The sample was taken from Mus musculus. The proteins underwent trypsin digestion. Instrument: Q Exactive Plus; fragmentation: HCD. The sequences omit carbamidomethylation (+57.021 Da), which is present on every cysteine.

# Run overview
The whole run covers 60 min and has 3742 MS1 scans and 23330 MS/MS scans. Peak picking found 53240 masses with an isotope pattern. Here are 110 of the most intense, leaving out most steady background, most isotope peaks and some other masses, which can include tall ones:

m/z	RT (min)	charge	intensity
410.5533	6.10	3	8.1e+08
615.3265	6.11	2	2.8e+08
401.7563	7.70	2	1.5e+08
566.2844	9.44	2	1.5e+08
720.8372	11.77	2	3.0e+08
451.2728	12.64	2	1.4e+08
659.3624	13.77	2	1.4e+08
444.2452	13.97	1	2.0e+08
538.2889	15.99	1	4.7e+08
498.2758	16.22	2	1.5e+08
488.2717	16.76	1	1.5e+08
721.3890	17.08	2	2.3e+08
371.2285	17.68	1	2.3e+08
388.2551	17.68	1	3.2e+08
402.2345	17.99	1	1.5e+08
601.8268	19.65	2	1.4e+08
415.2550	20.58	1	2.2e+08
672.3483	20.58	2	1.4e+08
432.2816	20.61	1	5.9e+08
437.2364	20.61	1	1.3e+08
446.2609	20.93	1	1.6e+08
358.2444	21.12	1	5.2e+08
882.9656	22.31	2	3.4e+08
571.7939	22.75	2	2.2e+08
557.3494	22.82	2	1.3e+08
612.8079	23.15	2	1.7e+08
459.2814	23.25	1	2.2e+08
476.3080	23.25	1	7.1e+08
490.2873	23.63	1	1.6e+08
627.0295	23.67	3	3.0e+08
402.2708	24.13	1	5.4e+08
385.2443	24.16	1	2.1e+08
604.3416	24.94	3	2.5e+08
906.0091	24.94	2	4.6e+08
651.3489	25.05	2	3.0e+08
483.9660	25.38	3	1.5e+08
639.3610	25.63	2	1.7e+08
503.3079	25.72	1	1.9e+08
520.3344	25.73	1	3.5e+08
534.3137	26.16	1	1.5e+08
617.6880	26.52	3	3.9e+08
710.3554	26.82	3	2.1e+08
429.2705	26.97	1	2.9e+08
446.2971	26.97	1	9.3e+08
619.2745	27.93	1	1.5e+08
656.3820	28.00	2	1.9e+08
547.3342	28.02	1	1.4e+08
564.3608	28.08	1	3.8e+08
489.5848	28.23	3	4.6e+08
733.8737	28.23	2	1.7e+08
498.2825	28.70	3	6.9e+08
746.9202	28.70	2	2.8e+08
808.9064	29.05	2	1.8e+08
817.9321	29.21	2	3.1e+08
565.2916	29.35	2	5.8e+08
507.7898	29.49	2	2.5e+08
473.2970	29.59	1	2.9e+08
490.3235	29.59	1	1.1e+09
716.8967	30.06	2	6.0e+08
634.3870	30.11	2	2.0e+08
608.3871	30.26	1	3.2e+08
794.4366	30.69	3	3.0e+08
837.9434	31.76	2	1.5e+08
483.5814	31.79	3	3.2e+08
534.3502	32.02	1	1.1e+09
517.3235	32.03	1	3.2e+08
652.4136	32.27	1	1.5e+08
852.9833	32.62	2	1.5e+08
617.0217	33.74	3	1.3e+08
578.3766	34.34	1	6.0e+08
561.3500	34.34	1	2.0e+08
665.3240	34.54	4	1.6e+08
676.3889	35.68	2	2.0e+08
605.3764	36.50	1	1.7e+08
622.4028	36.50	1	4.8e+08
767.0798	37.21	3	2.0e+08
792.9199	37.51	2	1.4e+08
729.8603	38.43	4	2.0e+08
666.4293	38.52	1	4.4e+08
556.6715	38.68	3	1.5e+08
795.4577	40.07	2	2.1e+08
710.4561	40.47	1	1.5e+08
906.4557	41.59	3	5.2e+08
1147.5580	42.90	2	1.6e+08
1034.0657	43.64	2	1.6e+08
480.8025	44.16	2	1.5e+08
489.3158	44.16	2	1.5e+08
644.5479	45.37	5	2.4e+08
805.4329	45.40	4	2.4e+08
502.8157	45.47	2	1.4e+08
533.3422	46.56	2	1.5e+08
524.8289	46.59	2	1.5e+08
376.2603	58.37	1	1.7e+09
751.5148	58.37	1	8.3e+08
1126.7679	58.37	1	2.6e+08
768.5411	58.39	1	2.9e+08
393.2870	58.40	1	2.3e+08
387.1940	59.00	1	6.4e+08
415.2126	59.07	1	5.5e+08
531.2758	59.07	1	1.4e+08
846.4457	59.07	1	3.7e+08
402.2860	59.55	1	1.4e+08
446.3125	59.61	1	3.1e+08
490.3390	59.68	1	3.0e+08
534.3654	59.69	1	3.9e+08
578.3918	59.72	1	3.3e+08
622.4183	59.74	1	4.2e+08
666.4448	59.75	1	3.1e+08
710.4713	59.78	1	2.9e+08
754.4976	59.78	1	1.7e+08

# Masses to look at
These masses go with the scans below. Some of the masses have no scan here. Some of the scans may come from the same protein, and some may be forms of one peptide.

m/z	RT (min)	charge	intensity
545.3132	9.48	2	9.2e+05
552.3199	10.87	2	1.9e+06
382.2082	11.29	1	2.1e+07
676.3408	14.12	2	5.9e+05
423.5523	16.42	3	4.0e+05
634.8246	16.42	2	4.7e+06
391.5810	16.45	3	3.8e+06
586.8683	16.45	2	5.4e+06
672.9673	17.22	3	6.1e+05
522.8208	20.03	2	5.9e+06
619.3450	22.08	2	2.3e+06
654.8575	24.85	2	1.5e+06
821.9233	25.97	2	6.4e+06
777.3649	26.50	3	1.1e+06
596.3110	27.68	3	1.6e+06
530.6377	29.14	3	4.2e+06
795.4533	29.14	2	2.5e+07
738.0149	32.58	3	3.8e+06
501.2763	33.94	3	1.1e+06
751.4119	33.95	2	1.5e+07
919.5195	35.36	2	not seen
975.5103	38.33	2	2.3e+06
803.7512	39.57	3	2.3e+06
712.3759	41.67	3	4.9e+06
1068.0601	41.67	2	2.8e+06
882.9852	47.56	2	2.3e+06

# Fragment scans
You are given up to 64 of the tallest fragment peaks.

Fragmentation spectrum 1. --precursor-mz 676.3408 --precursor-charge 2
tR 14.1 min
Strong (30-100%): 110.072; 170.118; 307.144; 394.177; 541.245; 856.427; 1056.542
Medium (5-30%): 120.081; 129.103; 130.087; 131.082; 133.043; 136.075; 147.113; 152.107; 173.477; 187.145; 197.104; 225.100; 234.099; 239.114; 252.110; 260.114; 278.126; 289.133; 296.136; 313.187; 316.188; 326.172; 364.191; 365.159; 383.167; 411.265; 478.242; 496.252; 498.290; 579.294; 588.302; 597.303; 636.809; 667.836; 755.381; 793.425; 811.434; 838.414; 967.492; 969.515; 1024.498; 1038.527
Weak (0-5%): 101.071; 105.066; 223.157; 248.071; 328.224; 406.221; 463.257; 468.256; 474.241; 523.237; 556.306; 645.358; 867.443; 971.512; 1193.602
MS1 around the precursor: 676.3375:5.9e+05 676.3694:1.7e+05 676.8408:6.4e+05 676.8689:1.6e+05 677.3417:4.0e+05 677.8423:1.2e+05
Call: GTHSLTK[hydroxyisobutyryl]FSCK (strong, 90%)
Protein: Cystatin-C (Cst3, P21460)
Peaks accounted for: {"y1+": 147.113, "y2+": 307.144, "y3+": 394.177, "y4+": 541.245, "y5+": 755.381, "y6+": 856.427, "y7+": 969.515, "y8+": 1056.542, "y9+": 1193.602, "b3+": 296.136, "b4+": 383.167, "b5+": 496.252, "b6+": 597.303, "b7+": 811.434, "b7++": 406.221, "y1-H2O+": 129.103, "y1-NH3+": 130.087, "y2-H2O+": 289.133, "y4-H2O+": 523.237, "y6-H2O+": 838.414, "y8-H2O+": 1038.527, "y9-H2O++": 588.302, "b3-H2O+": 278.126, "b4-H2O+": 365.159, "b5-H2O+": 478.242, "b6-H2O+": 579.294, "b7-H2O+": 793.425, "a2+": 131.082, "a5+": 468.256, "int. HS-CO": 197.104, "int. HS": 225.100, "int. TH": 239.114, "int. SC": 248.071, "int. TK[hydroxyisobutyryl]": 316.188, "int. TK[hydroxyisobutyryl]F": 463.257, "immonium H": 110.072, "immonium F": 120.081, "immonium C(cam)": 133.043}

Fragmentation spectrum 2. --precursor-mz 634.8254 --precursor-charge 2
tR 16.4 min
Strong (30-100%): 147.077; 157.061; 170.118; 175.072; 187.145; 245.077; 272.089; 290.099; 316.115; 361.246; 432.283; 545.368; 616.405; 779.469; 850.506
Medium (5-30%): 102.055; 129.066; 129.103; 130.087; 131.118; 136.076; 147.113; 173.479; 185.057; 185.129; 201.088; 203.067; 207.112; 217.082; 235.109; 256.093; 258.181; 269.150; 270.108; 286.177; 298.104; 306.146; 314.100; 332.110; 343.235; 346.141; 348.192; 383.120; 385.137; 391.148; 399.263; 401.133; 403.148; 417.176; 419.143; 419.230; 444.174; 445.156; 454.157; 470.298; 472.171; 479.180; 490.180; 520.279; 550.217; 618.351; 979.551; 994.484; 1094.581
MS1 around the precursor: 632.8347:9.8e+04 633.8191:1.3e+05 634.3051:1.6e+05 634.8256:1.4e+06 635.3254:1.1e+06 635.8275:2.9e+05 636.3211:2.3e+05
Call: SSDEAYAIAK[hydroxyisobutyryl]K (strong, 90%)
Protein: Succinate--CoA ligase [ADP-forming] subunit beta, mitochondrial (Sucla2, Q9Z2I9)
Peaks accounted for: {"y1+": 147.113, "y2+": 361.246, "y3+": 432.283, "y4+": 545.368, "y5+": 616.405, "y6+": 779.469, "y7+": 850.506, "y8+": 979.551, "y9+": 1094.581, "b2+": 175.072, "b3+": 290.099, "b4+": 419.143, "b5+": 490.180, "y1-H2O+": 129.103, "y1-NH3+": 130.087, "y2-H2O+": 343.235, "b2-H2O+": 157.061, "b3-H2O+": 272.089, "b4-H2O+": 401.133, "b5-H2O+": 472.171, "a2+": 147.077, "a4+": 391.148, "int. SD-H2O": 185.057, "int. AI": 185.129, "int. EA": 201.088, "int. SD": 203.067, "int. AY-CO": 207.112, "int. DE-CO": 217.082, "int. AY": 235.109, "int. DE": 245.077, "int. AK[hydroxyisobutyryl]-CO": 258.181, "int. AK[hydroxyisobutyryl]": 286.177, "int. DEA-H2O": 298.104, "int. AYA": 306.146, "int. SDE-H2O": 314.100, "int. DEA": 316.115, "int. SDE": 332.110, "int. YAI": 348.192, "int. IAK[hydroxyisobutyryl]": 399.263, "int. SDEA": 403.148, "int. AYAI": 419.230, "int. AIAK[hydroxyisobutyryl]": 470.298, "int. DEAY": 479.180, "immonium E": 102.055, "immonium Y": 136.076}

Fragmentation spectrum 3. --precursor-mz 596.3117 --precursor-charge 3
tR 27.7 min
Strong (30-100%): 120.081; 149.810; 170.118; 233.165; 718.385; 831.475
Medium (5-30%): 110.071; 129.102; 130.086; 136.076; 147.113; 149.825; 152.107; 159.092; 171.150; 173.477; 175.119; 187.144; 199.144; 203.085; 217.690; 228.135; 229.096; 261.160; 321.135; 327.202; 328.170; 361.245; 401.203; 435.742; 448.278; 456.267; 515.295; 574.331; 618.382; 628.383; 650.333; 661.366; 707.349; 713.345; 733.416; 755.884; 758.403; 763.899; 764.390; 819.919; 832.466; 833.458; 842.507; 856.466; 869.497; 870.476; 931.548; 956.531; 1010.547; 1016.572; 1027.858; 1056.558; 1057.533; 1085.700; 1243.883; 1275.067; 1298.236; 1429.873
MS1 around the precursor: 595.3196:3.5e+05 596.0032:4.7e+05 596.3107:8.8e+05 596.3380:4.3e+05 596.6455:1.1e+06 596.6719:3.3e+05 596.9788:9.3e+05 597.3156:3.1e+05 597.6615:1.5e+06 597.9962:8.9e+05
Call: LFINNEWHDAVSK[hydroxyisobutyryl]K (strong, 90%)
Protein: Aldehyde dehydrogenase X, mitochondrial (Aldh1b1, Q9CZS1)
Peaks accounted for: {"y1+": 147.113, "y2+": 361.245, "y3+": 448.278, "y5+": 618.382, "y6+": 733.416, "y7+": 870.476, "y7++": 435.742, "y8+": 1056.558, "y10++": 650.333, "y11++": 707.349, "y12++": 763.899, "b2+": 261.160, "y1-H2O+": 129.102, "y1-NH3+": 130.086, "a2+": 233.165, "immonium H": 110.071, "immonium F": 120.081, "immonium W": 159.092}

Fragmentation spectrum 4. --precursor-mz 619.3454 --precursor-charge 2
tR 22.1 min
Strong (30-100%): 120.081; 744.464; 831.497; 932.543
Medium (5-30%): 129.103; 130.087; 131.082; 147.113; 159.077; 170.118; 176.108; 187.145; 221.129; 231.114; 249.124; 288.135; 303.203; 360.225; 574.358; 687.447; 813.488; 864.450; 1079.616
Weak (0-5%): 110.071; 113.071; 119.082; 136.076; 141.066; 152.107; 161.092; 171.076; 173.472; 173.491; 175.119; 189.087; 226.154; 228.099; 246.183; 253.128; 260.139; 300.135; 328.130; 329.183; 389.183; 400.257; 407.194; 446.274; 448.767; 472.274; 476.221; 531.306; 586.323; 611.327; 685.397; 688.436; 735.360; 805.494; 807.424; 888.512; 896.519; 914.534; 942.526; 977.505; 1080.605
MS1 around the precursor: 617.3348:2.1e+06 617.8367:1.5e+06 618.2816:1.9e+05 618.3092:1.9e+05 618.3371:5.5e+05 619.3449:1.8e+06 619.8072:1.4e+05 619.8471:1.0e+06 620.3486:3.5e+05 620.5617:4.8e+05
Call: GTFTSGLK[hydroxyisobutyryl]GGVK (strong, 90%)
Protein: Succinate--CoA ligase [ADP-forming] subunit beta, mitochondrial (Sucla2, Q9Z2I9)
Peaks accounted for: {"y1+": 147.113, "y2+": 246.183, "y3+": 303.203, "y4+": 360.225, "y5+": 574.358, "y6+": 687.447, "y7+": 744.464, "y8+": 831.497, "y9+": 932.543, "y10+": 1079.616, "b2+": 159.077, "b4+": 407.194, "y1-H2O+": 129.103, "y1-NH3+": 130.087, "y8-H2O+": 813.488, "y9-H2O+": 914.534, "y10-H2O++": 531.306, "b2-H2O+": 141.066, "b3-H2O+": 288.135, "b4-H2O+": 389.183, "a2+": 131.082, "int. TS-CO": 161.092, "int. TS-H2O": 171.076, "int. TS": 189.087, "int. TF-CO": 221.129, "int. TF-H2O": 231.114, "int. TF": 249.124, "int. K[hydroxyisobutyryl]GG": 329.183, "immonium F": 120.081}

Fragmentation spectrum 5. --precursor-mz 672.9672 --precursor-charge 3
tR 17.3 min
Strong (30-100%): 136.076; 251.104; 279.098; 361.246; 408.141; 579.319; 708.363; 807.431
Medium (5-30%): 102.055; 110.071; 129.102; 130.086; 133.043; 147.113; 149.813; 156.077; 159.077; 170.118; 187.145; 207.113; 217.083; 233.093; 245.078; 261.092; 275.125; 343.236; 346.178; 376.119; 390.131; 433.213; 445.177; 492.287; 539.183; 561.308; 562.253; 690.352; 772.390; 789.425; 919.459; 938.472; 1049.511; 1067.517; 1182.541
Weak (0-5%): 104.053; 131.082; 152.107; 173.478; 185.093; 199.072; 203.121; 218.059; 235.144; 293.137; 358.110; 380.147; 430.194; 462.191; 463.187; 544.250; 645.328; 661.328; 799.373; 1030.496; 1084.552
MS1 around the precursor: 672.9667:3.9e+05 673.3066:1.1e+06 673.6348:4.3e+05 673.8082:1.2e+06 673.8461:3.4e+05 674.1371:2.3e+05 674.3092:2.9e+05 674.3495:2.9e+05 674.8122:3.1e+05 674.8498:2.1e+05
Call: TGTCGYCGLQFK[hydroxyisobutyryl]QHHH (weak, 40%)
Protein: NADH dehydrogenase [ubiquinone] iron-sulfur protein 6, mitochondrial (Ndufs6, P52503), if the peptide is right
Peaks accounted for: {"y1+": 156.077, "y2+": 293.137, "y3+": 430.194, "y5+": 772.390, "y6+": 919.459, "y12++": 799.373, "b2+": 159.077, "y2-H2O+": 275.125, "y7-NH3+": 1030.496, "a2+": 131.082, "immonium H": 110.071, "immonium C(cam)": 133.043, "immonium Y": 136.076}

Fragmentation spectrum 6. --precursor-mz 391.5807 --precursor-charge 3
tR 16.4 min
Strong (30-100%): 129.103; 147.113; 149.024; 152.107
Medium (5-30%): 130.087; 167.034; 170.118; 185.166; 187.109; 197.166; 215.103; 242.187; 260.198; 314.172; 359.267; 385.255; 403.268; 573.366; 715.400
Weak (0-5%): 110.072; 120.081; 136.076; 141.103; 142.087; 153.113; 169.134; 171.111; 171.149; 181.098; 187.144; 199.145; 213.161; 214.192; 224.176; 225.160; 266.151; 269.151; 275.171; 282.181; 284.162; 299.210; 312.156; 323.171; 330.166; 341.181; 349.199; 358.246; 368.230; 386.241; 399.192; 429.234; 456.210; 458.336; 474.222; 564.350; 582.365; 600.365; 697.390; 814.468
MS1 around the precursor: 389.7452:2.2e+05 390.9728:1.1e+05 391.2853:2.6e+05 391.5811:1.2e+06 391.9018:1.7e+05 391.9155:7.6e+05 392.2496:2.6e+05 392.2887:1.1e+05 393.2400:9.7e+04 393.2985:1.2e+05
Call: KLGSK[hydroxyisobutyryl]DVVIK (strong, 90%)
Protein: Succinate--CoA ligase [ADP-forming] subunit beta, mitochondrial (Sucla2, Q9Z2I9)
Peaks accounted for: {"y1+": 147.113, "y2+": 260.198, "y3+": 359.267, "y4+": 458.336, "y5+": 573.366, "b2+": 242.187, "b3+": 299.210, "b4+": 386.241, "b6+": 715.400, "b7+": 814.468, "y1-H2O+": 129.103, "y1-NH3+": 130.087, "b2-H2O+": 224.176, "b2-NH3+": 225.160, "b3-NH3+": 282.181, "b3-H2O++": 141.103, "b4-H2O+": 368.230, "b5-H2O+": 582.365, "b6-H2O+": 697.390, "b6-H2O++": 349.199, "a2+": 214.192, "a4+": 358.246, "int. DVV": 314.172, "int. K[hydroxyisobutyryl]DV": 429.234, "int. GSK[hydroxyisobutyryl]D": 474.222}

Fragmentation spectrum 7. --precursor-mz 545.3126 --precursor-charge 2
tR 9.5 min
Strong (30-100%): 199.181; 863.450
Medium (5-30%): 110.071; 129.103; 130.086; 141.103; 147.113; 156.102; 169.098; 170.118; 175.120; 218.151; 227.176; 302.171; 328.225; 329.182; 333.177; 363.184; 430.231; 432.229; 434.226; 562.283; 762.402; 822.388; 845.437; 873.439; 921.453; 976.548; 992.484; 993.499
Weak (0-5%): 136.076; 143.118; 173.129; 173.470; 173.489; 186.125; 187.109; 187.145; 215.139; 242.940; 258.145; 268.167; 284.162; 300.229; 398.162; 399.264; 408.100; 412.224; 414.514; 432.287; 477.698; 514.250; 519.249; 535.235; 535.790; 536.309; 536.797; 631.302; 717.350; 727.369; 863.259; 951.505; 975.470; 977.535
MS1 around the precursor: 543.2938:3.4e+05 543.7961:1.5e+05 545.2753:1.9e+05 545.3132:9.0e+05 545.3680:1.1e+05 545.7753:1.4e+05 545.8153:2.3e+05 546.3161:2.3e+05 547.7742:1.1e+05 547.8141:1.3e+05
Call: LITK[Lactyl]QTGEK (strong, 90%)
Protein: Succinate--CoA ligase [ADP-forming] subunit beta, mitochondrial (Sucla2, Q9Z2I9)
Peaks accounted for: {"y1+": 147.113, "y3+": 333.177, "y4+": 434.226, "y5+": 562.283, "y6+": 762.402, "y7+": 863.450, "y7++": 432.229, "b2+": 227.176, "b3+": 328.225, "y1-H2O+": 129.103, "y1-NH3+": 130.086, "y2-H2O+": 258.145, "y7-H2O+": 845.437, "a2+": 199.181, "a3+": 300.229, "precursor-H2O++": 536.309, "precursor-NH3++": 536.797, "int. IT-CO": 187.145, "int. IT": 215.139, "int. TK[Lactyl]-H2O": 284.162, "int. TK[Lactyl]": 302.171, "int. K[Lactyl]Q": 329.182, "int. TK[Lactyl]Q-H2O": 412.224, "int. TK[Lactyl]Q": 430.231}

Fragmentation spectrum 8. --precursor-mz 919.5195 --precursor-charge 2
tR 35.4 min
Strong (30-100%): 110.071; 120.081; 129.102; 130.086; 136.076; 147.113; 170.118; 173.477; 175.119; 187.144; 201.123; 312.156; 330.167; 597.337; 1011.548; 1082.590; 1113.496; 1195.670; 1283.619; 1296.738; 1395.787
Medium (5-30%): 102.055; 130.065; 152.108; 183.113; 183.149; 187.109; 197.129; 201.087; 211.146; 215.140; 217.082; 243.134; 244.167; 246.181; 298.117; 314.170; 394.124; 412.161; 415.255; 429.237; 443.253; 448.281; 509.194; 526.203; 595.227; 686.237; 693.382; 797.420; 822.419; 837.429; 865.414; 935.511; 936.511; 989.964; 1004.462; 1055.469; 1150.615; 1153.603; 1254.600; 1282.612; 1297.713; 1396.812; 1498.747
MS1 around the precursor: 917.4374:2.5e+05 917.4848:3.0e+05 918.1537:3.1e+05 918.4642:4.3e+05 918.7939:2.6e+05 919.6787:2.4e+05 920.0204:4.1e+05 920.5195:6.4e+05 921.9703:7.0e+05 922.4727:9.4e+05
Call: LSEIVTLAK[hydroxyisobutyryl]EAHVDVK (strong, 90%)
Protein: Succinate--CoA ligase [ADP-forming] subunit beta, mitochondrial (Sucla2, Q9Z2I9)
Peaks accounted for: {"y1+": 147.113, "y2+": 246.181, "y5+": 597.337, "y7+": 797.420, "y8+": 1011.548, "y9+": 1082.590, "y10+": 1195.670, "y11+": 1296.738, "y12+": 1395.787, "b2+": 201.123, "b3+": 330.167, "b4+": 443.253, "y1-H2O+": 129.102, "y1-NH3+": 130.086, "b2-H2O+": 183.113, "b3-H2O+": 312.156, "a4+": 415.255, "int. VDV": 314.170, "int. SEIV": 429.237, "immonium E": 102.055, "immonium H": 110.071}

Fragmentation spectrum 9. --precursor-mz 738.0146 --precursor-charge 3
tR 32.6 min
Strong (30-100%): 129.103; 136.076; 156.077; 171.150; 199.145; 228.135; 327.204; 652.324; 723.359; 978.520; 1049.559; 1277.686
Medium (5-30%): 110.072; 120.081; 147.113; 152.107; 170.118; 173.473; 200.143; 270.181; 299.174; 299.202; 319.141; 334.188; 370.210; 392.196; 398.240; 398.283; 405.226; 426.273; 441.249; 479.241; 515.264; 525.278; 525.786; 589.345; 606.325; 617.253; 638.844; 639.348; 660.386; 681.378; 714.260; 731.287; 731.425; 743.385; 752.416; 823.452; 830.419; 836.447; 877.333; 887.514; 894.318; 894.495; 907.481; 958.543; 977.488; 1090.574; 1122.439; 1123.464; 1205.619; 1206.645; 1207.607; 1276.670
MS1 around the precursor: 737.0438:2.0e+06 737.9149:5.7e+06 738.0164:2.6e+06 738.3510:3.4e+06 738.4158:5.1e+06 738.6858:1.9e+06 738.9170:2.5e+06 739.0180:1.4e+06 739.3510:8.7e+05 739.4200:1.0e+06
Call: KDDEENYLDLFSHK[hydroxyisobutyryl]NMK (strong, 90%)
Protein: KH domain-containing, RNA-binding, signal transduction-associated protein 1 (Khdrbs1, Q60749)
Peaks accounted for: {"y1+": 147.113, "y3+": 392.196, "y4+": 606.325, "y5+": 743.385, "y6+": 830.419, "y7+": 977.488, "y8+": 1090.574, "y9+": 1205.619, "b5+": 617.253, "b6+": 731.287, "y1-H2O+": 129.103, "b6-NH3+": 714.260, "b7-NH3+": 877.333, "immonium H": 110.072, "immonium F": 120.081, "immonium Y": 136.076}

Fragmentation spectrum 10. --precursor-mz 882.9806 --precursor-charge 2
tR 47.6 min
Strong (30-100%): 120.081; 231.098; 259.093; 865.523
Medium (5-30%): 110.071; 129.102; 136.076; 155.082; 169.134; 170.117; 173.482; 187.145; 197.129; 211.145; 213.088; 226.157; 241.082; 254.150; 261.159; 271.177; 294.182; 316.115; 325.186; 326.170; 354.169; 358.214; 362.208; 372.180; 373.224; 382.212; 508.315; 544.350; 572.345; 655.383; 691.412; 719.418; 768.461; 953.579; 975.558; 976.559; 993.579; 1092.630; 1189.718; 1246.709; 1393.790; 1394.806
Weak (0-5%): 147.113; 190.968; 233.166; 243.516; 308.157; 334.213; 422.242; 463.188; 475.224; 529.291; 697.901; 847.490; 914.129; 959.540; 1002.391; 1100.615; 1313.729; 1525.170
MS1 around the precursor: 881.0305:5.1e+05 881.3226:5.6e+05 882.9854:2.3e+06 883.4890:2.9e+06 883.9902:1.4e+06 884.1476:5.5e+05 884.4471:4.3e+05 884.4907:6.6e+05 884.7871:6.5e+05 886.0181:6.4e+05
Call: EEIFGPVQPLFK[hydroxyisobutyryl]FK (strong, 90%)
Protein: Aldehyde dehydrogenase X, mitochondrial (Aldh1b1, Q9CZS1)
Peaks accounted for: {"y1+": 147.113, "y2+": 294.182, "y3+": 508.315, "y4+": 655.383, "y5+": 768.461, "y6+": 865.523, "y7+": 993.579, "y10+": 1246.709, "y11+": 1393.790, "b2+": 259.093, "b3+": 372.180, "y1-H2O+": 129.102, "y7-NH3+": 976.559, "b2-H2O+": 241.082, "b3-H2O+": 354.169, "a2+": 231.098, "int. GP": 155.082, "int. PV-CO": 169.134, "int. PV": 197.129, "int. PL": 211.145, "int. IF-CO": 233.166, "int. GPV": 254.150, "int. IF": 261.159, "int. PVQ": 325.186, "int. FK[hydroxyisobutyryl]-CO": 334.213, "int. PLF": 358.214, "int. FK[hydroxyisobutyryl]": 362.208, "int. GPVQ": 382.212, "int. PVQP": 422.242, "int. PLFK[hydroxyisobutyryl]": 572.345, "int. PLFK[hydroxyisobutyryl]F": 719.418, "immonium F": 120.081}

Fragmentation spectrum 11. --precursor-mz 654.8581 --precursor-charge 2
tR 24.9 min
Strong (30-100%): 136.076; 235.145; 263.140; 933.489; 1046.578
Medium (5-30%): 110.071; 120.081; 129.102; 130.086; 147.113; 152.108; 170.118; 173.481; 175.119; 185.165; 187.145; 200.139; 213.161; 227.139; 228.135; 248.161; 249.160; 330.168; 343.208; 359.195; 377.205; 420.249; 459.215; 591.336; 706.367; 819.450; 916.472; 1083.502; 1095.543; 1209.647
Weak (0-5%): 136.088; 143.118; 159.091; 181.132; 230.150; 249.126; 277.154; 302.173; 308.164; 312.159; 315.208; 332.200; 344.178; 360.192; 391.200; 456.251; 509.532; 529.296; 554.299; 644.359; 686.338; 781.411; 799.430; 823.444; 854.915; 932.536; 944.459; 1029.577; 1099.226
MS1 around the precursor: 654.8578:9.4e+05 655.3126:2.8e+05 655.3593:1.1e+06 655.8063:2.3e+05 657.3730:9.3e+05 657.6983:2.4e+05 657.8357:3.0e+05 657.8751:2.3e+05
Call: VYINLDK[hydroxyisobutyryl]ETK (strong, 90%)
Protein: NADH dehydrogenase [ubiquinone] iron-sulfur protein 6, mitochondrial (Ndufs6, P52503)
Peaks accounted for: {"y1+": 147.113, "y2+": 248.161, "y3+": 377.205, "y4+": 591.336, "y5+": 706.367, "y6+": 819.450, "y7+": 933.489, "y8+": 1046.578, "y9+": 1209.647, "b2+": 263.140, "y1-H2O+": 129.102, "y1-NH3+": 130.086, "y2-H2O+": 230.150, "y3-H2O+": 359.195, "y7-NH3+": 916.472, "a2+": 235.145, "int. IN-CO": 200.139, "int. IN": 228.135, "int. YI-CO": 249.160, "int. YI": 277.154, "int. DK[hydroxyisobutyryl]-CO": 302.173, "int. DK[hydroxyisobutyryl]": 330.168, "int. YIN": 391.200, "immonium Y": 136.076}

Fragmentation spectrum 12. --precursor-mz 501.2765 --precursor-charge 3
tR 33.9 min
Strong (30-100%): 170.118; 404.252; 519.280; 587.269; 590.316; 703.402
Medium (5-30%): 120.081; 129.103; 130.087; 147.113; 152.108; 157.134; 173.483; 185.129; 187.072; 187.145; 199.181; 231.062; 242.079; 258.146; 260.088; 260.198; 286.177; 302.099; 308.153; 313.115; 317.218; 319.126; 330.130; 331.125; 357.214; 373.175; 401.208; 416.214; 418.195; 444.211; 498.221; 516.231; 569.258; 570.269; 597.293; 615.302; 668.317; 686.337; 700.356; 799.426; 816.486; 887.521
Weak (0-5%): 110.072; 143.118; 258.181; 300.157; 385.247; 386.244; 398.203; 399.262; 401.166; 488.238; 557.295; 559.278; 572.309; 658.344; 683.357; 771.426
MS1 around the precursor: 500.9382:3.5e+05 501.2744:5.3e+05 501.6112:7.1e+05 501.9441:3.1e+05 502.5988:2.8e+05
Call: VDDAK[hydroxyisobutyryl]ALIADSGLK (strong, 90%)
Protein: Succinate--CoA ligase [ADP-forming] subunit beta, mitochondrial (Sucla2, Q9Z2I9)
Peaks accounted for: {"y1+": 147.113, "y2+": 260.198, "y3+": 317.218, "y4+": 404.252, "y5+": 519.280, "y6+": 590.316, "y7+": 703.402, "y8+": 816.486, "y9+": 887.521, "b3+": 330.130, "b4+": 401.166, "b5+": 615.302, "b5++": 308.153, "b6+": 686.337, "b7+": 799.426, "y1-H2O+": 129.103, "y1-NH3+": 130.087, "y4-H2O+": 386.244, "y6-H2O+": 572.309, "b5-H2O+": 597.293, "a4+": 373.175, "a6+": 658.344, "a7+": 771.426, "int. AL-CO": 157.134, "int. AL": 185.129, "int. DA": 187.072, "int. DD": 231.062, "int. DSG-H2O": 242.079, "int. SGL": 258.146, "int. AK[hydroxyisobutyryl]-CO": 258.181, "int. DSG": 260.088, "int. AK[hydroxyisobutyryl]": 286.177, "int. IAD": 300.157, "int. DDA": 302.099, "int. ADSG": 331.125, "int. AK[hydroxyisobutyryl]A": 357.214, "int. K[hydroxyisobutyryl]AL": 399.262, "int. DAK[hydroxyisobutyryl]": 401.208, "int. DDAK[hydroxyisobutyryl]": 516.231}

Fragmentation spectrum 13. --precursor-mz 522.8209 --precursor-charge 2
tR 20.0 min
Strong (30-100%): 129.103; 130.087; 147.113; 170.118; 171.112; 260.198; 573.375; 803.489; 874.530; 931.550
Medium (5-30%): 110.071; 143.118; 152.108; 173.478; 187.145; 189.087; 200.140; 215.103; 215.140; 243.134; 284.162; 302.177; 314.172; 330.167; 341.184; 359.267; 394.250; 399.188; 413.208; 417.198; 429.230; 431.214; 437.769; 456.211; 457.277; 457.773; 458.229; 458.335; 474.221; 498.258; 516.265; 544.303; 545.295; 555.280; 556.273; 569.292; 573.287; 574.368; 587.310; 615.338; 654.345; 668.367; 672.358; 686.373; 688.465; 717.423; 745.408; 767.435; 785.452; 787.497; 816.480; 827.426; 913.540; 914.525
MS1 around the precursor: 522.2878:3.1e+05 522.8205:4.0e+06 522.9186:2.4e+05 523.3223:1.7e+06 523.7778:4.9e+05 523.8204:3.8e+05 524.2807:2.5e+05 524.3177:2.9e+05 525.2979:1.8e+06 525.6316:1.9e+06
Call: LGSK[hydroxyisobutyryl]DVVIK (very weak, 30%)
Protein: Succinate--CoA ligase [ADP-forming] subunit beta, mitochondrial (Sucla2, Q9Z2I9), if the peptide is right
Peaks accounted for: {"y1+": 147.113, "y2+": 260.198, "y3+": 359.267, "y4+": 458.335, "y6+": 787.497, "y6++": 394.250, "y7+": 874.530, "y7++": 437.769, "y8+": 931.550, "b2+": 171.112, "b5+": 587.310, "b6+": 686.373, "b7+": 785.452, "y1-H2O+": 129.103, "y1-NH3+": 130.087, "y8-H2O+": 913.540, "y8-NH3+": 914.525, "y8-H2O++": 457.277, "b5-H2O+": 569.292, "b6-H2O+": 668.367, "b7-H2O+": 767.435, "a2+": 143.118, "int. DV": 215.103, "int. DVV": 314.172, "int. K[hydroxyisobutyryl]D": 330.167, "int. SK[hydroxyisobutyryl]D-H2O": 399.188, "int. SK[hydroxyisobutyryl]D": 417.198, "int. GSK[hydroxyisobutyryl]D": 474.221, "int. SK[hydroxyisobutyryl]DV": 516.265}

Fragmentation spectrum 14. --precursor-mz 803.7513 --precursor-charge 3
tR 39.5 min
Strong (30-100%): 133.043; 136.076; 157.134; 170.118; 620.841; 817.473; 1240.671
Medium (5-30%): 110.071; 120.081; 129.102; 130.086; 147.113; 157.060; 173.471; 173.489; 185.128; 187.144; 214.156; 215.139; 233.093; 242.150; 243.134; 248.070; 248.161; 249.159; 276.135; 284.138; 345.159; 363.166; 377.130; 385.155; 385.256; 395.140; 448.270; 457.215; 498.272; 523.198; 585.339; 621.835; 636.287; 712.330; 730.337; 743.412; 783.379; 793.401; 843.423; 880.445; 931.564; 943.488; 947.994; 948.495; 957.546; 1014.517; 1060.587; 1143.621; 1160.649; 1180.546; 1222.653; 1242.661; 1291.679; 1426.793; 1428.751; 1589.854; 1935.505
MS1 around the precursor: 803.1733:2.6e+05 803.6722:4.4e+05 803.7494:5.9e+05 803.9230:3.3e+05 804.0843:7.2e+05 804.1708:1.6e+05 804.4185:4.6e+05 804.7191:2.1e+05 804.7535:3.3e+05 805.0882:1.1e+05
Call: ALCSFQIYSVPWK[hydroxyisobutyryl]GTHSLTK (strong, 90%)
Protein: Cystatin-C (Cst3, P21460)
Peaks accounted for: {"y1+": 147.113, "y2+": 248.161, "y4+": 448.270, "y5+": 585.339, "y7+": 743.412, "y8+": 957.546, "y9+": 1143.621, "y10+": 1240.671, "y10++": 620.841, "y12+": 1426.793, "y13+": 1589.854, "b2+": 185.128, "b3+": 345.159, "y1-H2O+": 129.102, "y1-NH3+": 130.086, "y10-H2O+": 1222.653, "a2+": 157.134, "int. LT-CO": 187.144, "int. QI-CO": 214.156, "int. LT": 215.139, "int. QI": 242.150, "int. CS": 248.070, "int. FQ": 276.135, "int. PW": 284.138, "int. SFQ": 363.166, "int. CSF-H2O": 377.130, "int. CSF": 395.140, "int. PWK[hydroxyisobutyryl]": 498.272, "int. CSFQ": 523.198, "int. PWK[hydroxyisobutyryl]GTH": 793.401, "immonium H": 110.071, "immonium F": 120.081, "immonium C(cam)": 133.043, "immonium Y": 136.076}

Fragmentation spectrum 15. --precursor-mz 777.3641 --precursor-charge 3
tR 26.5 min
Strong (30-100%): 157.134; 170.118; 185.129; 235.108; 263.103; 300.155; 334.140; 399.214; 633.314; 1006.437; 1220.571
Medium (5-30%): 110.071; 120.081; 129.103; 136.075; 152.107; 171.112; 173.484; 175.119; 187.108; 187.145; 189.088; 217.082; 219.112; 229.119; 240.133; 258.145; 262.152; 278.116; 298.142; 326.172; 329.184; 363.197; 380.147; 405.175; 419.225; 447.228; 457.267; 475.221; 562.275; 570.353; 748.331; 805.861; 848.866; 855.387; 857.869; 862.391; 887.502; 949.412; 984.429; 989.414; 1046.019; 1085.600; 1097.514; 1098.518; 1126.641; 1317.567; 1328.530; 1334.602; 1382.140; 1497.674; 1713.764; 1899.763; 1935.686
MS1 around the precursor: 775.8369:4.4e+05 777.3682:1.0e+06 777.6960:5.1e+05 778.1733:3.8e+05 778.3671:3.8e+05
Call: ALDFAVSEYNK[hydroxyisobutyryl]GSNDAYHSR (strong, 90%)
Protein: Cystatin-C (Cst3, P21460)
Peaks accounted for: {"y1+": 175.119, "y2+": 262.152, "y3+": 399.214, "y4+": 562.275, "y5+": 633.314, "y6+": 748.331, "y7+": 862.391, "y8+": 949.412, "y9+": 1006.437, "y10+": 1220.571, "y11+": 1334.602, "y12+": 1497.674, "y14+": 1713.764, "b2+": 185.129, "b3+": 300.155, "b4+": 447.228, "y9-NH3+": 989.414, "y11-NH3+": 1317.567, "y14-NH3++": 848.866, "a2+": 157.134, "int. AV": 171.112, "int. VS": 187.108, "int. SE-CO": 189.088, "int. SE": 217.082, "int. FA": 219.112, "int. LD": 229.119, "int. AY": 235.108, "int. AVS-H2O": 240.133, "int. AVS": 258.145, "int. DF": 263.103, "int. YN": 278.116, "int. NK[hydroxyisobutyryl]": 329.184, "int. DFA": 334.140, "int. SEY": 380.147, "immonium H": 110.071, "immonium F": 120.081, "immonium Y": 136.075}

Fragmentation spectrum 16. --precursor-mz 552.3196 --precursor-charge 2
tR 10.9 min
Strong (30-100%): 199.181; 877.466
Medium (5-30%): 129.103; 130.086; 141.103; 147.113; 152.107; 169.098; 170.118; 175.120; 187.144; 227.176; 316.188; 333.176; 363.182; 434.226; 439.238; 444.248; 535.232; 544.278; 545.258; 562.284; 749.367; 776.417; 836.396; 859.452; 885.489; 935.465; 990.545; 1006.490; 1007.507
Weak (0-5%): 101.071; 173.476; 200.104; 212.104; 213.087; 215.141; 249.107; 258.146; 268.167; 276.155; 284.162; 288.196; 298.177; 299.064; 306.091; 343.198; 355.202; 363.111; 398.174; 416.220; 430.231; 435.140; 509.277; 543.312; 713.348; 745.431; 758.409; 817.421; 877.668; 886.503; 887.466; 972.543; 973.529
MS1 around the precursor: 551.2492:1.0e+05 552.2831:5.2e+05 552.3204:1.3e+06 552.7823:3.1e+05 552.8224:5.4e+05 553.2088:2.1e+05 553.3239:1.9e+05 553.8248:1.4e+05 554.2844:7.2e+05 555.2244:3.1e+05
Compared with scan 7, this peptide measures about 14.01 Da heavier. The peaks in common include scan 7's b2+, y1+, y3+, y4+ and y5+. Moved by the same mass, divided by the ion's charge: that scan's y6+ to 776.417, y7+ to 877.466, y7++ to 439.238.
Call: LITK[hydroxyisobutyryl]QTGEK (strong, 90%)
Protein: Succinate--CoA ligase [ADP-forming] subunit beta, mitochondrial (Sucla2, Q9Z2I9)
Peaks accounted for: {"y1+": 147.113, "y2+": 276.155, "y3+": 333.176, "y4+": 434.226, "y5+": 562.284, "y6+": 776.417, "y7+": 877.466, "y7++": 439.238, "y8+": 990.545, "b2+": 227.176, "y1-H2O+": 129.103, "y1-NH3+": 130.086, "y2-H2O+": 258.146, "y4-H2O+": 416.220, "y5-H2O+": 544.278, "y5-NH3+": 545.258, "y6-H2O+": 758.409, "y7-H2O+": 859.452, "y7-H2O++": 430.231, "y8-H2O+": 972.543, "y8-NH3+": 973.529, "a2+": 199.181, "precursor-H2O++": 543.312, "int. IT-CO": 187.144, "int. IT": 215.141, "int. TK[hydroxyisobutyryl]-H2O": 298.177, "int. TK[hydroxyisobutyryl]": 316.188, "int. K[hydroxyisobutyryl]Q": 343.198, "int. TK[hydroxyisobutyryl]Q": 444.248, "immonium Q": 101.071}

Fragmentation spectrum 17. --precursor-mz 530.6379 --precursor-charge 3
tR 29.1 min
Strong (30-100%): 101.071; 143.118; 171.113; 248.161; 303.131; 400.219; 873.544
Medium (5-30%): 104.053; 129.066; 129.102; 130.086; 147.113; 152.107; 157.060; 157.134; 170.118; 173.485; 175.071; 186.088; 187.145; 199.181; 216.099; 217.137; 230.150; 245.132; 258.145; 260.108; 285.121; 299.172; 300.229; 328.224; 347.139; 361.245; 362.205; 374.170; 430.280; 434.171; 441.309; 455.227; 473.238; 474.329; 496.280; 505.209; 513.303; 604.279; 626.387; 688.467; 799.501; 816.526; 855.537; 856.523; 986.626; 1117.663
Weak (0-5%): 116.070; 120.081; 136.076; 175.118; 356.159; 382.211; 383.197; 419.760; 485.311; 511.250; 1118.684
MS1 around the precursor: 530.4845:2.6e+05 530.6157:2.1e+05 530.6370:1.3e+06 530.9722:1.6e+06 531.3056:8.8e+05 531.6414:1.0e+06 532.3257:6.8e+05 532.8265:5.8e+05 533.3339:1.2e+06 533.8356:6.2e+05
Call: AVSSQMIGQK[hydroxyisobutyryl]LITK (strong, 90%)
Protein: Succinate--CoA ligase [ADP-forming] subunit beta, mitochondrial (Sucla2, Q9Z2I9)
Peaks accounted for: {"y1+": 147.113, "y2+": 248.161, "y3+": 361.245, "y4+": 474.329, "y5+": 688.467, "y6+": 816.526, "y7+": 873.544, "y8+": 986.626, "y9+": 1117.663, "b2+": 171.113, "b3+": 258.145, "b5+": 473.238, "b6+": 604.279, "y1-H2O+": 129.102, "y1-NH3+": 130.086, "y2-NH3++": 116.070, "y6-NH3+": 799.501, "y7-H2O+": 855.537, "y7-NH3+": 856.523, "b5-H2O+": 455.227, "a2+": 143.118, "a3+": 230.150, "int. SS-H2O": 157.060, "int. SS": 175.071, "int. GQ": 186.088, "int. SQ": 216.099, "int. MI-CO": 217.137, "int. MI": 245.132, "int. QM": 260.108, "int. SSQ-H2O": 285.121, "int. IGQ": 299.172, "int. K[hydroxyisobutyryl]L-CO": 300.229, "int. SSQ": 303.131, "int. K[hydroxyisobutyryl]L": 328.224, "int. SQM": 347.139, "int. GQK[hydroxyisobutyryl]": 400.219, "int. SSQM": 434.171, "int. K[hydroxyisobutyryl]LI": 441.309, "int. IGQK[hydroxyisobutyryl]": 513.303, "immonium Q": 101.071, "immonium M": 104.053}

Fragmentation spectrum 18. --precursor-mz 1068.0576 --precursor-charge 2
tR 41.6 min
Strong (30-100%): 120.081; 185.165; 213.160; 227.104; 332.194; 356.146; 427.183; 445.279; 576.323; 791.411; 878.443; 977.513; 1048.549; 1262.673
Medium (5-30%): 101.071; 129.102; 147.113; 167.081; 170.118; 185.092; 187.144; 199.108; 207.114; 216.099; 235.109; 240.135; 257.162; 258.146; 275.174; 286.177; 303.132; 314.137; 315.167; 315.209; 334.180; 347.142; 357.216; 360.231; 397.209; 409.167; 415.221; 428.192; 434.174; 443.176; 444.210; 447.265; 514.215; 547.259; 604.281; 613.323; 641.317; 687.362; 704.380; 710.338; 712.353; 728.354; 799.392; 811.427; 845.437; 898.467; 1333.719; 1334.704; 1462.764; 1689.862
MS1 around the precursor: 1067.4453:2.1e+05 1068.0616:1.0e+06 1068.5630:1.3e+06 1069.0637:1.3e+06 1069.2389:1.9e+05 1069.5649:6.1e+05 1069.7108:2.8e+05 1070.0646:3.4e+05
Call: IVFSPEEAK[hydroxyisobutyryl]AVSSQMIGQK (strong, 90%)
Protein: Succinate--CoA ligase [ADP-forming] subunit beta, mitochondrial (Sucla2, Q9Z2I9)
Peaks accounted for: {"y1+": 147.113, "y2+": 275.174, "y3+": 332.194, "y4+": 445.279, "y5+": 576.323, "y6+": 704.380, "y7+": 791.411, "y8+": 878.443, "y9+": 977.513, "y10+": 1048.549, "y11+": 1262.673, "y12+": 1333.719, "y13+": 1462.764, "b2+": 213.160, "b3+": 360.231, "b4+": 447.265, "y1-H2O+": 129.102, "y2-H2O+": 257.162, "y2-NH3+": 258.146, "y3-NH3+": 315.167, "a2+": 185.165, "int. SP-H2O": 167.081, "int. SP": 185.092, "int. PE-CO": 199.108, "int. FS-CO": 207.114, "int. SQ": 216.099, "int. PE": 227.104, "int. FS": 235.109, "int. AK[hydroxyisobutyryl]": 286.177, "int. SSQ": 303.132, "int. SPE": 314.137, "int. VFS": 334.180, "int. SQM": 347.142, "int. PEE": 356.146, "int. AK[hydroxyisobutyryl]A": 357.216, "int. EAK[hydroxyisobutyryl]-H2O": 397.209, "int. EAK[hydroxyisobutyryl]": 415.221, "int. PEEA": 427.183, "int. SSQM": 434.174, "int. SPEE": 443.176, "int. PEEAK[hydroxyisobutyryl]": 641.317, "int. PEEAK[hydroxyisobutyryl]A": 712.353, "immonium Q": 101.071, "immonium F": 120.081}

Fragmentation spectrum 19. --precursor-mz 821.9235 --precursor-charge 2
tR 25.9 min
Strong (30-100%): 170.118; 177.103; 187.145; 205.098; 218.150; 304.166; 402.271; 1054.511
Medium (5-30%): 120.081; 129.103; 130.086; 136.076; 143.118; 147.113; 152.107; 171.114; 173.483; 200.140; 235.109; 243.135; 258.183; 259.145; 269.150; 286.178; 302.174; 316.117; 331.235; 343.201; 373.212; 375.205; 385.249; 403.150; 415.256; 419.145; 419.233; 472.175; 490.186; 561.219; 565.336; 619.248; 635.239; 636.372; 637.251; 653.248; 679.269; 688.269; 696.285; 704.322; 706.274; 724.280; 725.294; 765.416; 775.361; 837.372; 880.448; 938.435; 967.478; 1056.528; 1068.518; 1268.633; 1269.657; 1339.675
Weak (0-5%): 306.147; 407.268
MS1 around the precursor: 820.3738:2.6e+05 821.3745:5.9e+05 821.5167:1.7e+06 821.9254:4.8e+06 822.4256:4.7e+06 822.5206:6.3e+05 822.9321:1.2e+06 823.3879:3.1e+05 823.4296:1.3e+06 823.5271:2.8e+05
Call: GFVAK[hydroxyisobutyryl]SSDEAYAIAK (strong, 90%)
Protein: Succinate--CoA ligase [ADP-forming] subunit beta, mitochondrial (Sucla2, Q9Z2I9)
Peaks accounted for: {"y1+": 147.113, "y2+": 218.150, "y3+": 331.235, "y4+": 402.271, "y5+": 565.336, "y6+": 636.372, "y7+": 765.416, "y8+": 880.448, "y9+": 967.478, "y10+": 1054.511, "y11+": 1268.633, "y12+": 1339.675, "b2+": 205.098, "b3+": 304.166, "b4+": 375.205, "y1-H2O+": 129.103, "y1-NH3+": 130.086, "y2-H2O+": 200.140, "y4-NH3+": 385.249, "a2+": 177.103, "int. VA-CO": 143.118, "int. VA": 171.114, "int. AY": 235.109, "int. AK[hydroxyisobutyryl]-CO": 258.183, "int. AK[hydroxyisobutyryl]": 286.178, "int. K[hydroxyisobutyryl]S": 302.174, "int. AYA": 306.147, "int. DEA": 316.117, "int. AK[hydroxyisobutyryl]S": 373.212, "int. SDEA": 403.150, "int. SSDE": 419.145, "int. AYAI": 419.233, "immonium F": 120.081, "immonium Y": 136.076}

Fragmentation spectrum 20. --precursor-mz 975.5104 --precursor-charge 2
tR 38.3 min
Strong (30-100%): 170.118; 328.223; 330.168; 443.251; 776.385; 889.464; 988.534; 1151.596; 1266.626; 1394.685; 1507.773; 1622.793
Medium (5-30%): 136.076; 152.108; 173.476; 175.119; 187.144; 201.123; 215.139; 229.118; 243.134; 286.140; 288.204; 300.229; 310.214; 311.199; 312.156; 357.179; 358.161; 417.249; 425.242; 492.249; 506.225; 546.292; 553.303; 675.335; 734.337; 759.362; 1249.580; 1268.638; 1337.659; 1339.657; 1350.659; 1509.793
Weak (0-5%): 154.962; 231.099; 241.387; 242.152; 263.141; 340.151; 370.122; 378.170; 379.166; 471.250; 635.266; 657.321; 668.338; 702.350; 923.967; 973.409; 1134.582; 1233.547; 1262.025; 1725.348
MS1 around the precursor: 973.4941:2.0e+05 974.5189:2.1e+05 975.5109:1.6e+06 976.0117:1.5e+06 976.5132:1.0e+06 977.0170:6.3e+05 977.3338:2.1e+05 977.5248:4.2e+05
Call: LK[hydroxyisobutyryl]DLGADYVLTEEELR (strong, 90%)
Protein: Enoyl-[acyl-carrier-protein] reductase, mitochondrial (Mecr, Q9DCS3)
Peaks accounted for: {"y1+": 175.119, "y2+": 288.204, "y3+": 417.249, "y4+": 546.292, "y5+": 675.335, "y6+": 776.385, "y7+": 889.464, "y8+": 988.534, "y9+": 1151.596, "y10+": 1266.626, "y11+": 1337.659, "y12+": 1394.685, "y13+": 1507.773, "y14+": 1622.793, "b2+": 328.223, "b3+": 443.251, "y5-H2O+": 657.321, "b2-H2O+": 310.214, "b2-NH3+": 311.199, "b3-H2O+": 425.242, "a2+": 300.229, "int. LT-CO": 187.144, "int. DL-CO": 201.123, "int. LT": 215.139, "int. DL": 229.118, "int. TE": 231.099, "int. LGA": 242.152, "int. EL": 243.134, "int. YV": 263.141, "int. DLG": 286.140, "int. K[hydroxyisobutyryl]D": 330.168, "int. DLGA": 357.179, "int. DYV": 378.170, "immonium Y": 136.076}

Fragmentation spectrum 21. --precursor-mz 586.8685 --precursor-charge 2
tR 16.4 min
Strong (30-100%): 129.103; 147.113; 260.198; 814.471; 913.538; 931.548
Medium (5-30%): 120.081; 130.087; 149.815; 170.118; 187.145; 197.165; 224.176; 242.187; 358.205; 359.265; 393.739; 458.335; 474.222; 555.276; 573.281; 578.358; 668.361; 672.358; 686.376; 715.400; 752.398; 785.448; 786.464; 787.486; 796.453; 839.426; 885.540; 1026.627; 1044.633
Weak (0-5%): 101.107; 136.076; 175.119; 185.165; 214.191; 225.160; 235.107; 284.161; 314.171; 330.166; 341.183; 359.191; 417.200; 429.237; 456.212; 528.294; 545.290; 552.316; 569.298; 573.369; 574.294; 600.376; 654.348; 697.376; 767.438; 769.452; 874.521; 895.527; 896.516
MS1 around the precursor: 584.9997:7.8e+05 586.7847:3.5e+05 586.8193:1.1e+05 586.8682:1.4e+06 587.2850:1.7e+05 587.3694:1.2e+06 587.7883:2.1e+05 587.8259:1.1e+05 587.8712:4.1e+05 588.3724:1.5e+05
The same neutral mass as scan 6, in a different charge state and at about the same time. The peaks in common include that scan's b2+, b6+, b7+, y1+, y2+, y3+, y4+ and y5+.
Call: KLGSK[hydroxyisobutyryl]DVVIK (strong, 90%)
Protein: Succinate--CoA ligase [ADP-forming] subunit beta, mitochondrial (Sucla2, Q9Z2I9)
Peaks accounted for: {"y1+": 147.113, "y2+": 260.198, "y3+": 359.265, "y4+": 458.335, "y5+": 573.369, "y6+": 787.486, "y7+": 874.521, "y8+": 931.548, "y9+": 1044.633, "b2+": 242.187, "b5+": 600.376, "b6+": 715.400, "b6++": 358.205, "b7+": 814.471, "b8+": 913.538, "b9+": 1026.627, "y1-H2O+": 129.103, "y1-NH3+": 130.087, "b2-H2O+": 224.176, "b2-NH3+": 225.160, "b7-H2O+": 796.453, "b8-H2O+": 895.527, "b8-NH3+": 896.516, "a1+": 101.107, "a2+": 214.191, "a8+": 885.540, "precursor-NH3++": 578.358, "int. DVV": 314.171, "int. K[hydroxyisobutyryl]D": 330.166, "int. GSK[hydroxyisobutyryl]-H2O": 341.183, "int. GSK[hydroxyisobutyryl]": 359.191, "int. SK[hydroxyisobutyryl]D": 417.200, "int. K[hydroxyisobutyryl]DV": 429.237, "int. GSK[hydroxyisobutyryl]D": 474.222}

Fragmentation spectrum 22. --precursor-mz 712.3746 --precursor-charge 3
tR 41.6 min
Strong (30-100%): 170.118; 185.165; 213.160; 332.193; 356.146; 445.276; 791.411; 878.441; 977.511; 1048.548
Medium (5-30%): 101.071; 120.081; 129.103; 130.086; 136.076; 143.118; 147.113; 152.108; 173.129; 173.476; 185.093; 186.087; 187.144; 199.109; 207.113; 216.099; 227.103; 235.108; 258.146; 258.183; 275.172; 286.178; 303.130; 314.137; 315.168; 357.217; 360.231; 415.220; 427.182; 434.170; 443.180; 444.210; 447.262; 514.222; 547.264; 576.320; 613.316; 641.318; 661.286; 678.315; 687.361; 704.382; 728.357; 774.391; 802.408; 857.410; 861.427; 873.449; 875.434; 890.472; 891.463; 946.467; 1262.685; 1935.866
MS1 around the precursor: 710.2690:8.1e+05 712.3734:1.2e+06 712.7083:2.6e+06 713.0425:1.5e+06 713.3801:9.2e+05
Same neutral mass as scan 18, in a different charge state and at about the same time. The peaks in common include scan 18's y4+, y5+, y6+, y7+, y8+, y9+, y10+ and y11+.
Call: IVFSPEEAK[hydroxyisobutyryl]AVSSQMIGQK (strong, 90%)
Protein: Succinate--CoA ligase [ADP-forming] subunit beta, mitochondrial (Sucla2, Q9Z2I9)
Peaks accounted for: {"y1+": 147.113, "y2+": 275.172, "y3+": 332.193, "y4+": 445.276, "y5+": 576.320, "y6+": 704.382, "y7+": 791.411, "y8+": 878.441, "y9+": 977.511, "y10+": 1048.548, "y11+": 1262.685, "b2+": 213.160, "b3+": 360.231, "b4+": 447.262, "b7+": 802.408, "b8+": 873.449, "y1-H2O+": 129.103, "y1-NH3+": 130.086, "y2-NH3+": 258.146, "y3-NH3+": 315.168, "y6-NH3+": 687.361, "y7-NH3+": 774.391, "y8-NH3+": 861.427, "a2+": 185.165, "int. SP": 185.093, "int. GQ": 186.087, "int. PE-CO": 199.109, "int. FS-CO": 207.113, "int. SQ": 216.099, "int. PE": 227.103, "int. FS": 235.108, "int. AK[hydroxyisobutyryl]-CO": 258.183, "int. AK[hydroxyisobutyryl]": 286.178, "int. SSQ": 303.130, "int. SPE": 314.137, "int. PEE": 356.146, "int. AK[hydroxyisobutyryl]A": 357.217, "int. EAK[hydroxyisobutyryl]": 415.220, "int. PEEA": 427.182, "int. SSQM": 434.170, "int. SPEE": 443.180, "int. PEEAK[hydroxyisobutyryl]": 641.318, "immonium Q": 101.071, "immonium F": 120.081}

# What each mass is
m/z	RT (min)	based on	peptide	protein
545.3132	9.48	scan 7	LITK[Lactyl]QTGEK	Sucla2
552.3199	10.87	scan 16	LITK[hydroxyisobutyryl]QTGEK	Sucla2
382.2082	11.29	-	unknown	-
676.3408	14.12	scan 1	GTHSLTK[hydroxyisobutyryl]FSCK	Cst3
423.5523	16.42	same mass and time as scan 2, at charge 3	SSDEAYAIAK[hydroxyisobutyryl]K	Sucla2
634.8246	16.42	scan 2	SSDEAYAIAK[hydroxyisobutyryl]K	Sucla2
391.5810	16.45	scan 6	KLGSK[hydroxyisobutyryl]DVVIK	Sucla2
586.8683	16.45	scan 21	KLGSK[hydroxyisobutyryl]DVVIK	Sucla2
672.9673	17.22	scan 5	TGTCGYCGLQFK[hydroxyisobutyryl]QHHH (only a guess)	Ndufs6, if the peptide is right
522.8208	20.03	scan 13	LGSK[hydroxyisobutyryl]DVVIK (only a guess)	Sucla2, if the peptide is right
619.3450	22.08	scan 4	GTFTSGLK[hydroxyisobutyryl]GGVK	Sucla2
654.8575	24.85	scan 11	VYINLDK[hydroxyisobutyryl]ETK	Ndufs6
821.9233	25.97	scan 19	GFVAK[hydroxyisobutyryl]SSDEAYAIAK	Sucla2
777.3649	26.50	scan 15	ALDFAVSEYNK[hydroxyisobutyryl]GSNDAYHSR	Cst3
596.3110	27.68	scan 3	LFINNEWHDAVSK[hydroxyisobutyryl]K	Aldh1b1
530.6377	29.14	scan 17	AVSSQMIGQK[hydroxyisobutyryl]LITK	Sucla2
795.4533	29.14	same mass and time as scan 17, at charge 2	AVSSQMIGQK[hydroxyisobutyryl]LITK	Sucla2
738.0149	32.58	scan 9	KDDEENYLDLFSHK[hydroxyisobutyryl]NMK	Khdrbs1
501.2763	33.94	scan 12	VDDAK[hydroxyisobutyryl]ALIADSGLK	Sucla2
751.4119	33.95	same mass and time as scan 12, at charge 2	VDDAK[hydroxyisobutyryl]ALIADSGLK	Sucla2
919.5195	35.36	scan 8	LSEIVTLAK[hydroxyisobutyryl]EAHVDVK	Sucla2
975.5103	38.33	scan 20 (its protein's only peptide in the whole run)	LK[hydroxyisobutyryl]DLGADYVLTEEELR	Mecr (rests on one peptide)
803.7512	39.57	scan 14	ALCSFQIYSVPWK[hydroxyisobutyryl]GTHSLTK	Cst3
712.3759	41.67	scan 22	IVFSPEEAK[hydroxyisobutyryl]AVSSQMIGQK	Sucla2
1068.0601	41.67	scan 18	IVFSPEEAK[hydroxyisobutyryl]AVSSQMIGQK	Sucla2
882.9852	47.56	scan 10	EEIFGPVQPLFK[hydroxyisobutyryl]FK	Aldh1b1

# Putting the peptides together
- Scans 1, 14 and 15: 3 peptides of Cystatin-C (Cst3, P21460). These scans cover residues 46-65 and 115-138 of its 140 residues.
- Scans 2, 4, 6, 7, 8, 12, 16, 17, 18, 19, 21 and 22: 9 peptides of Succinate--CoA ligase [ADP-forming] subunit beta, mitochondrial (Sucla2, Q9Z2I9). These scans cover residues 74-98, 109-148, 413-426 and 443-458 of its 463 residues. Scan 13 may belong here too.
- Scans 3 and 10: 2 peptides of Aldehyde dehydrogenase X, mitochondrial (Aldh1b1, Q9CZS1). These scans cover residues 41-54 and 417-430 of its 519 residues.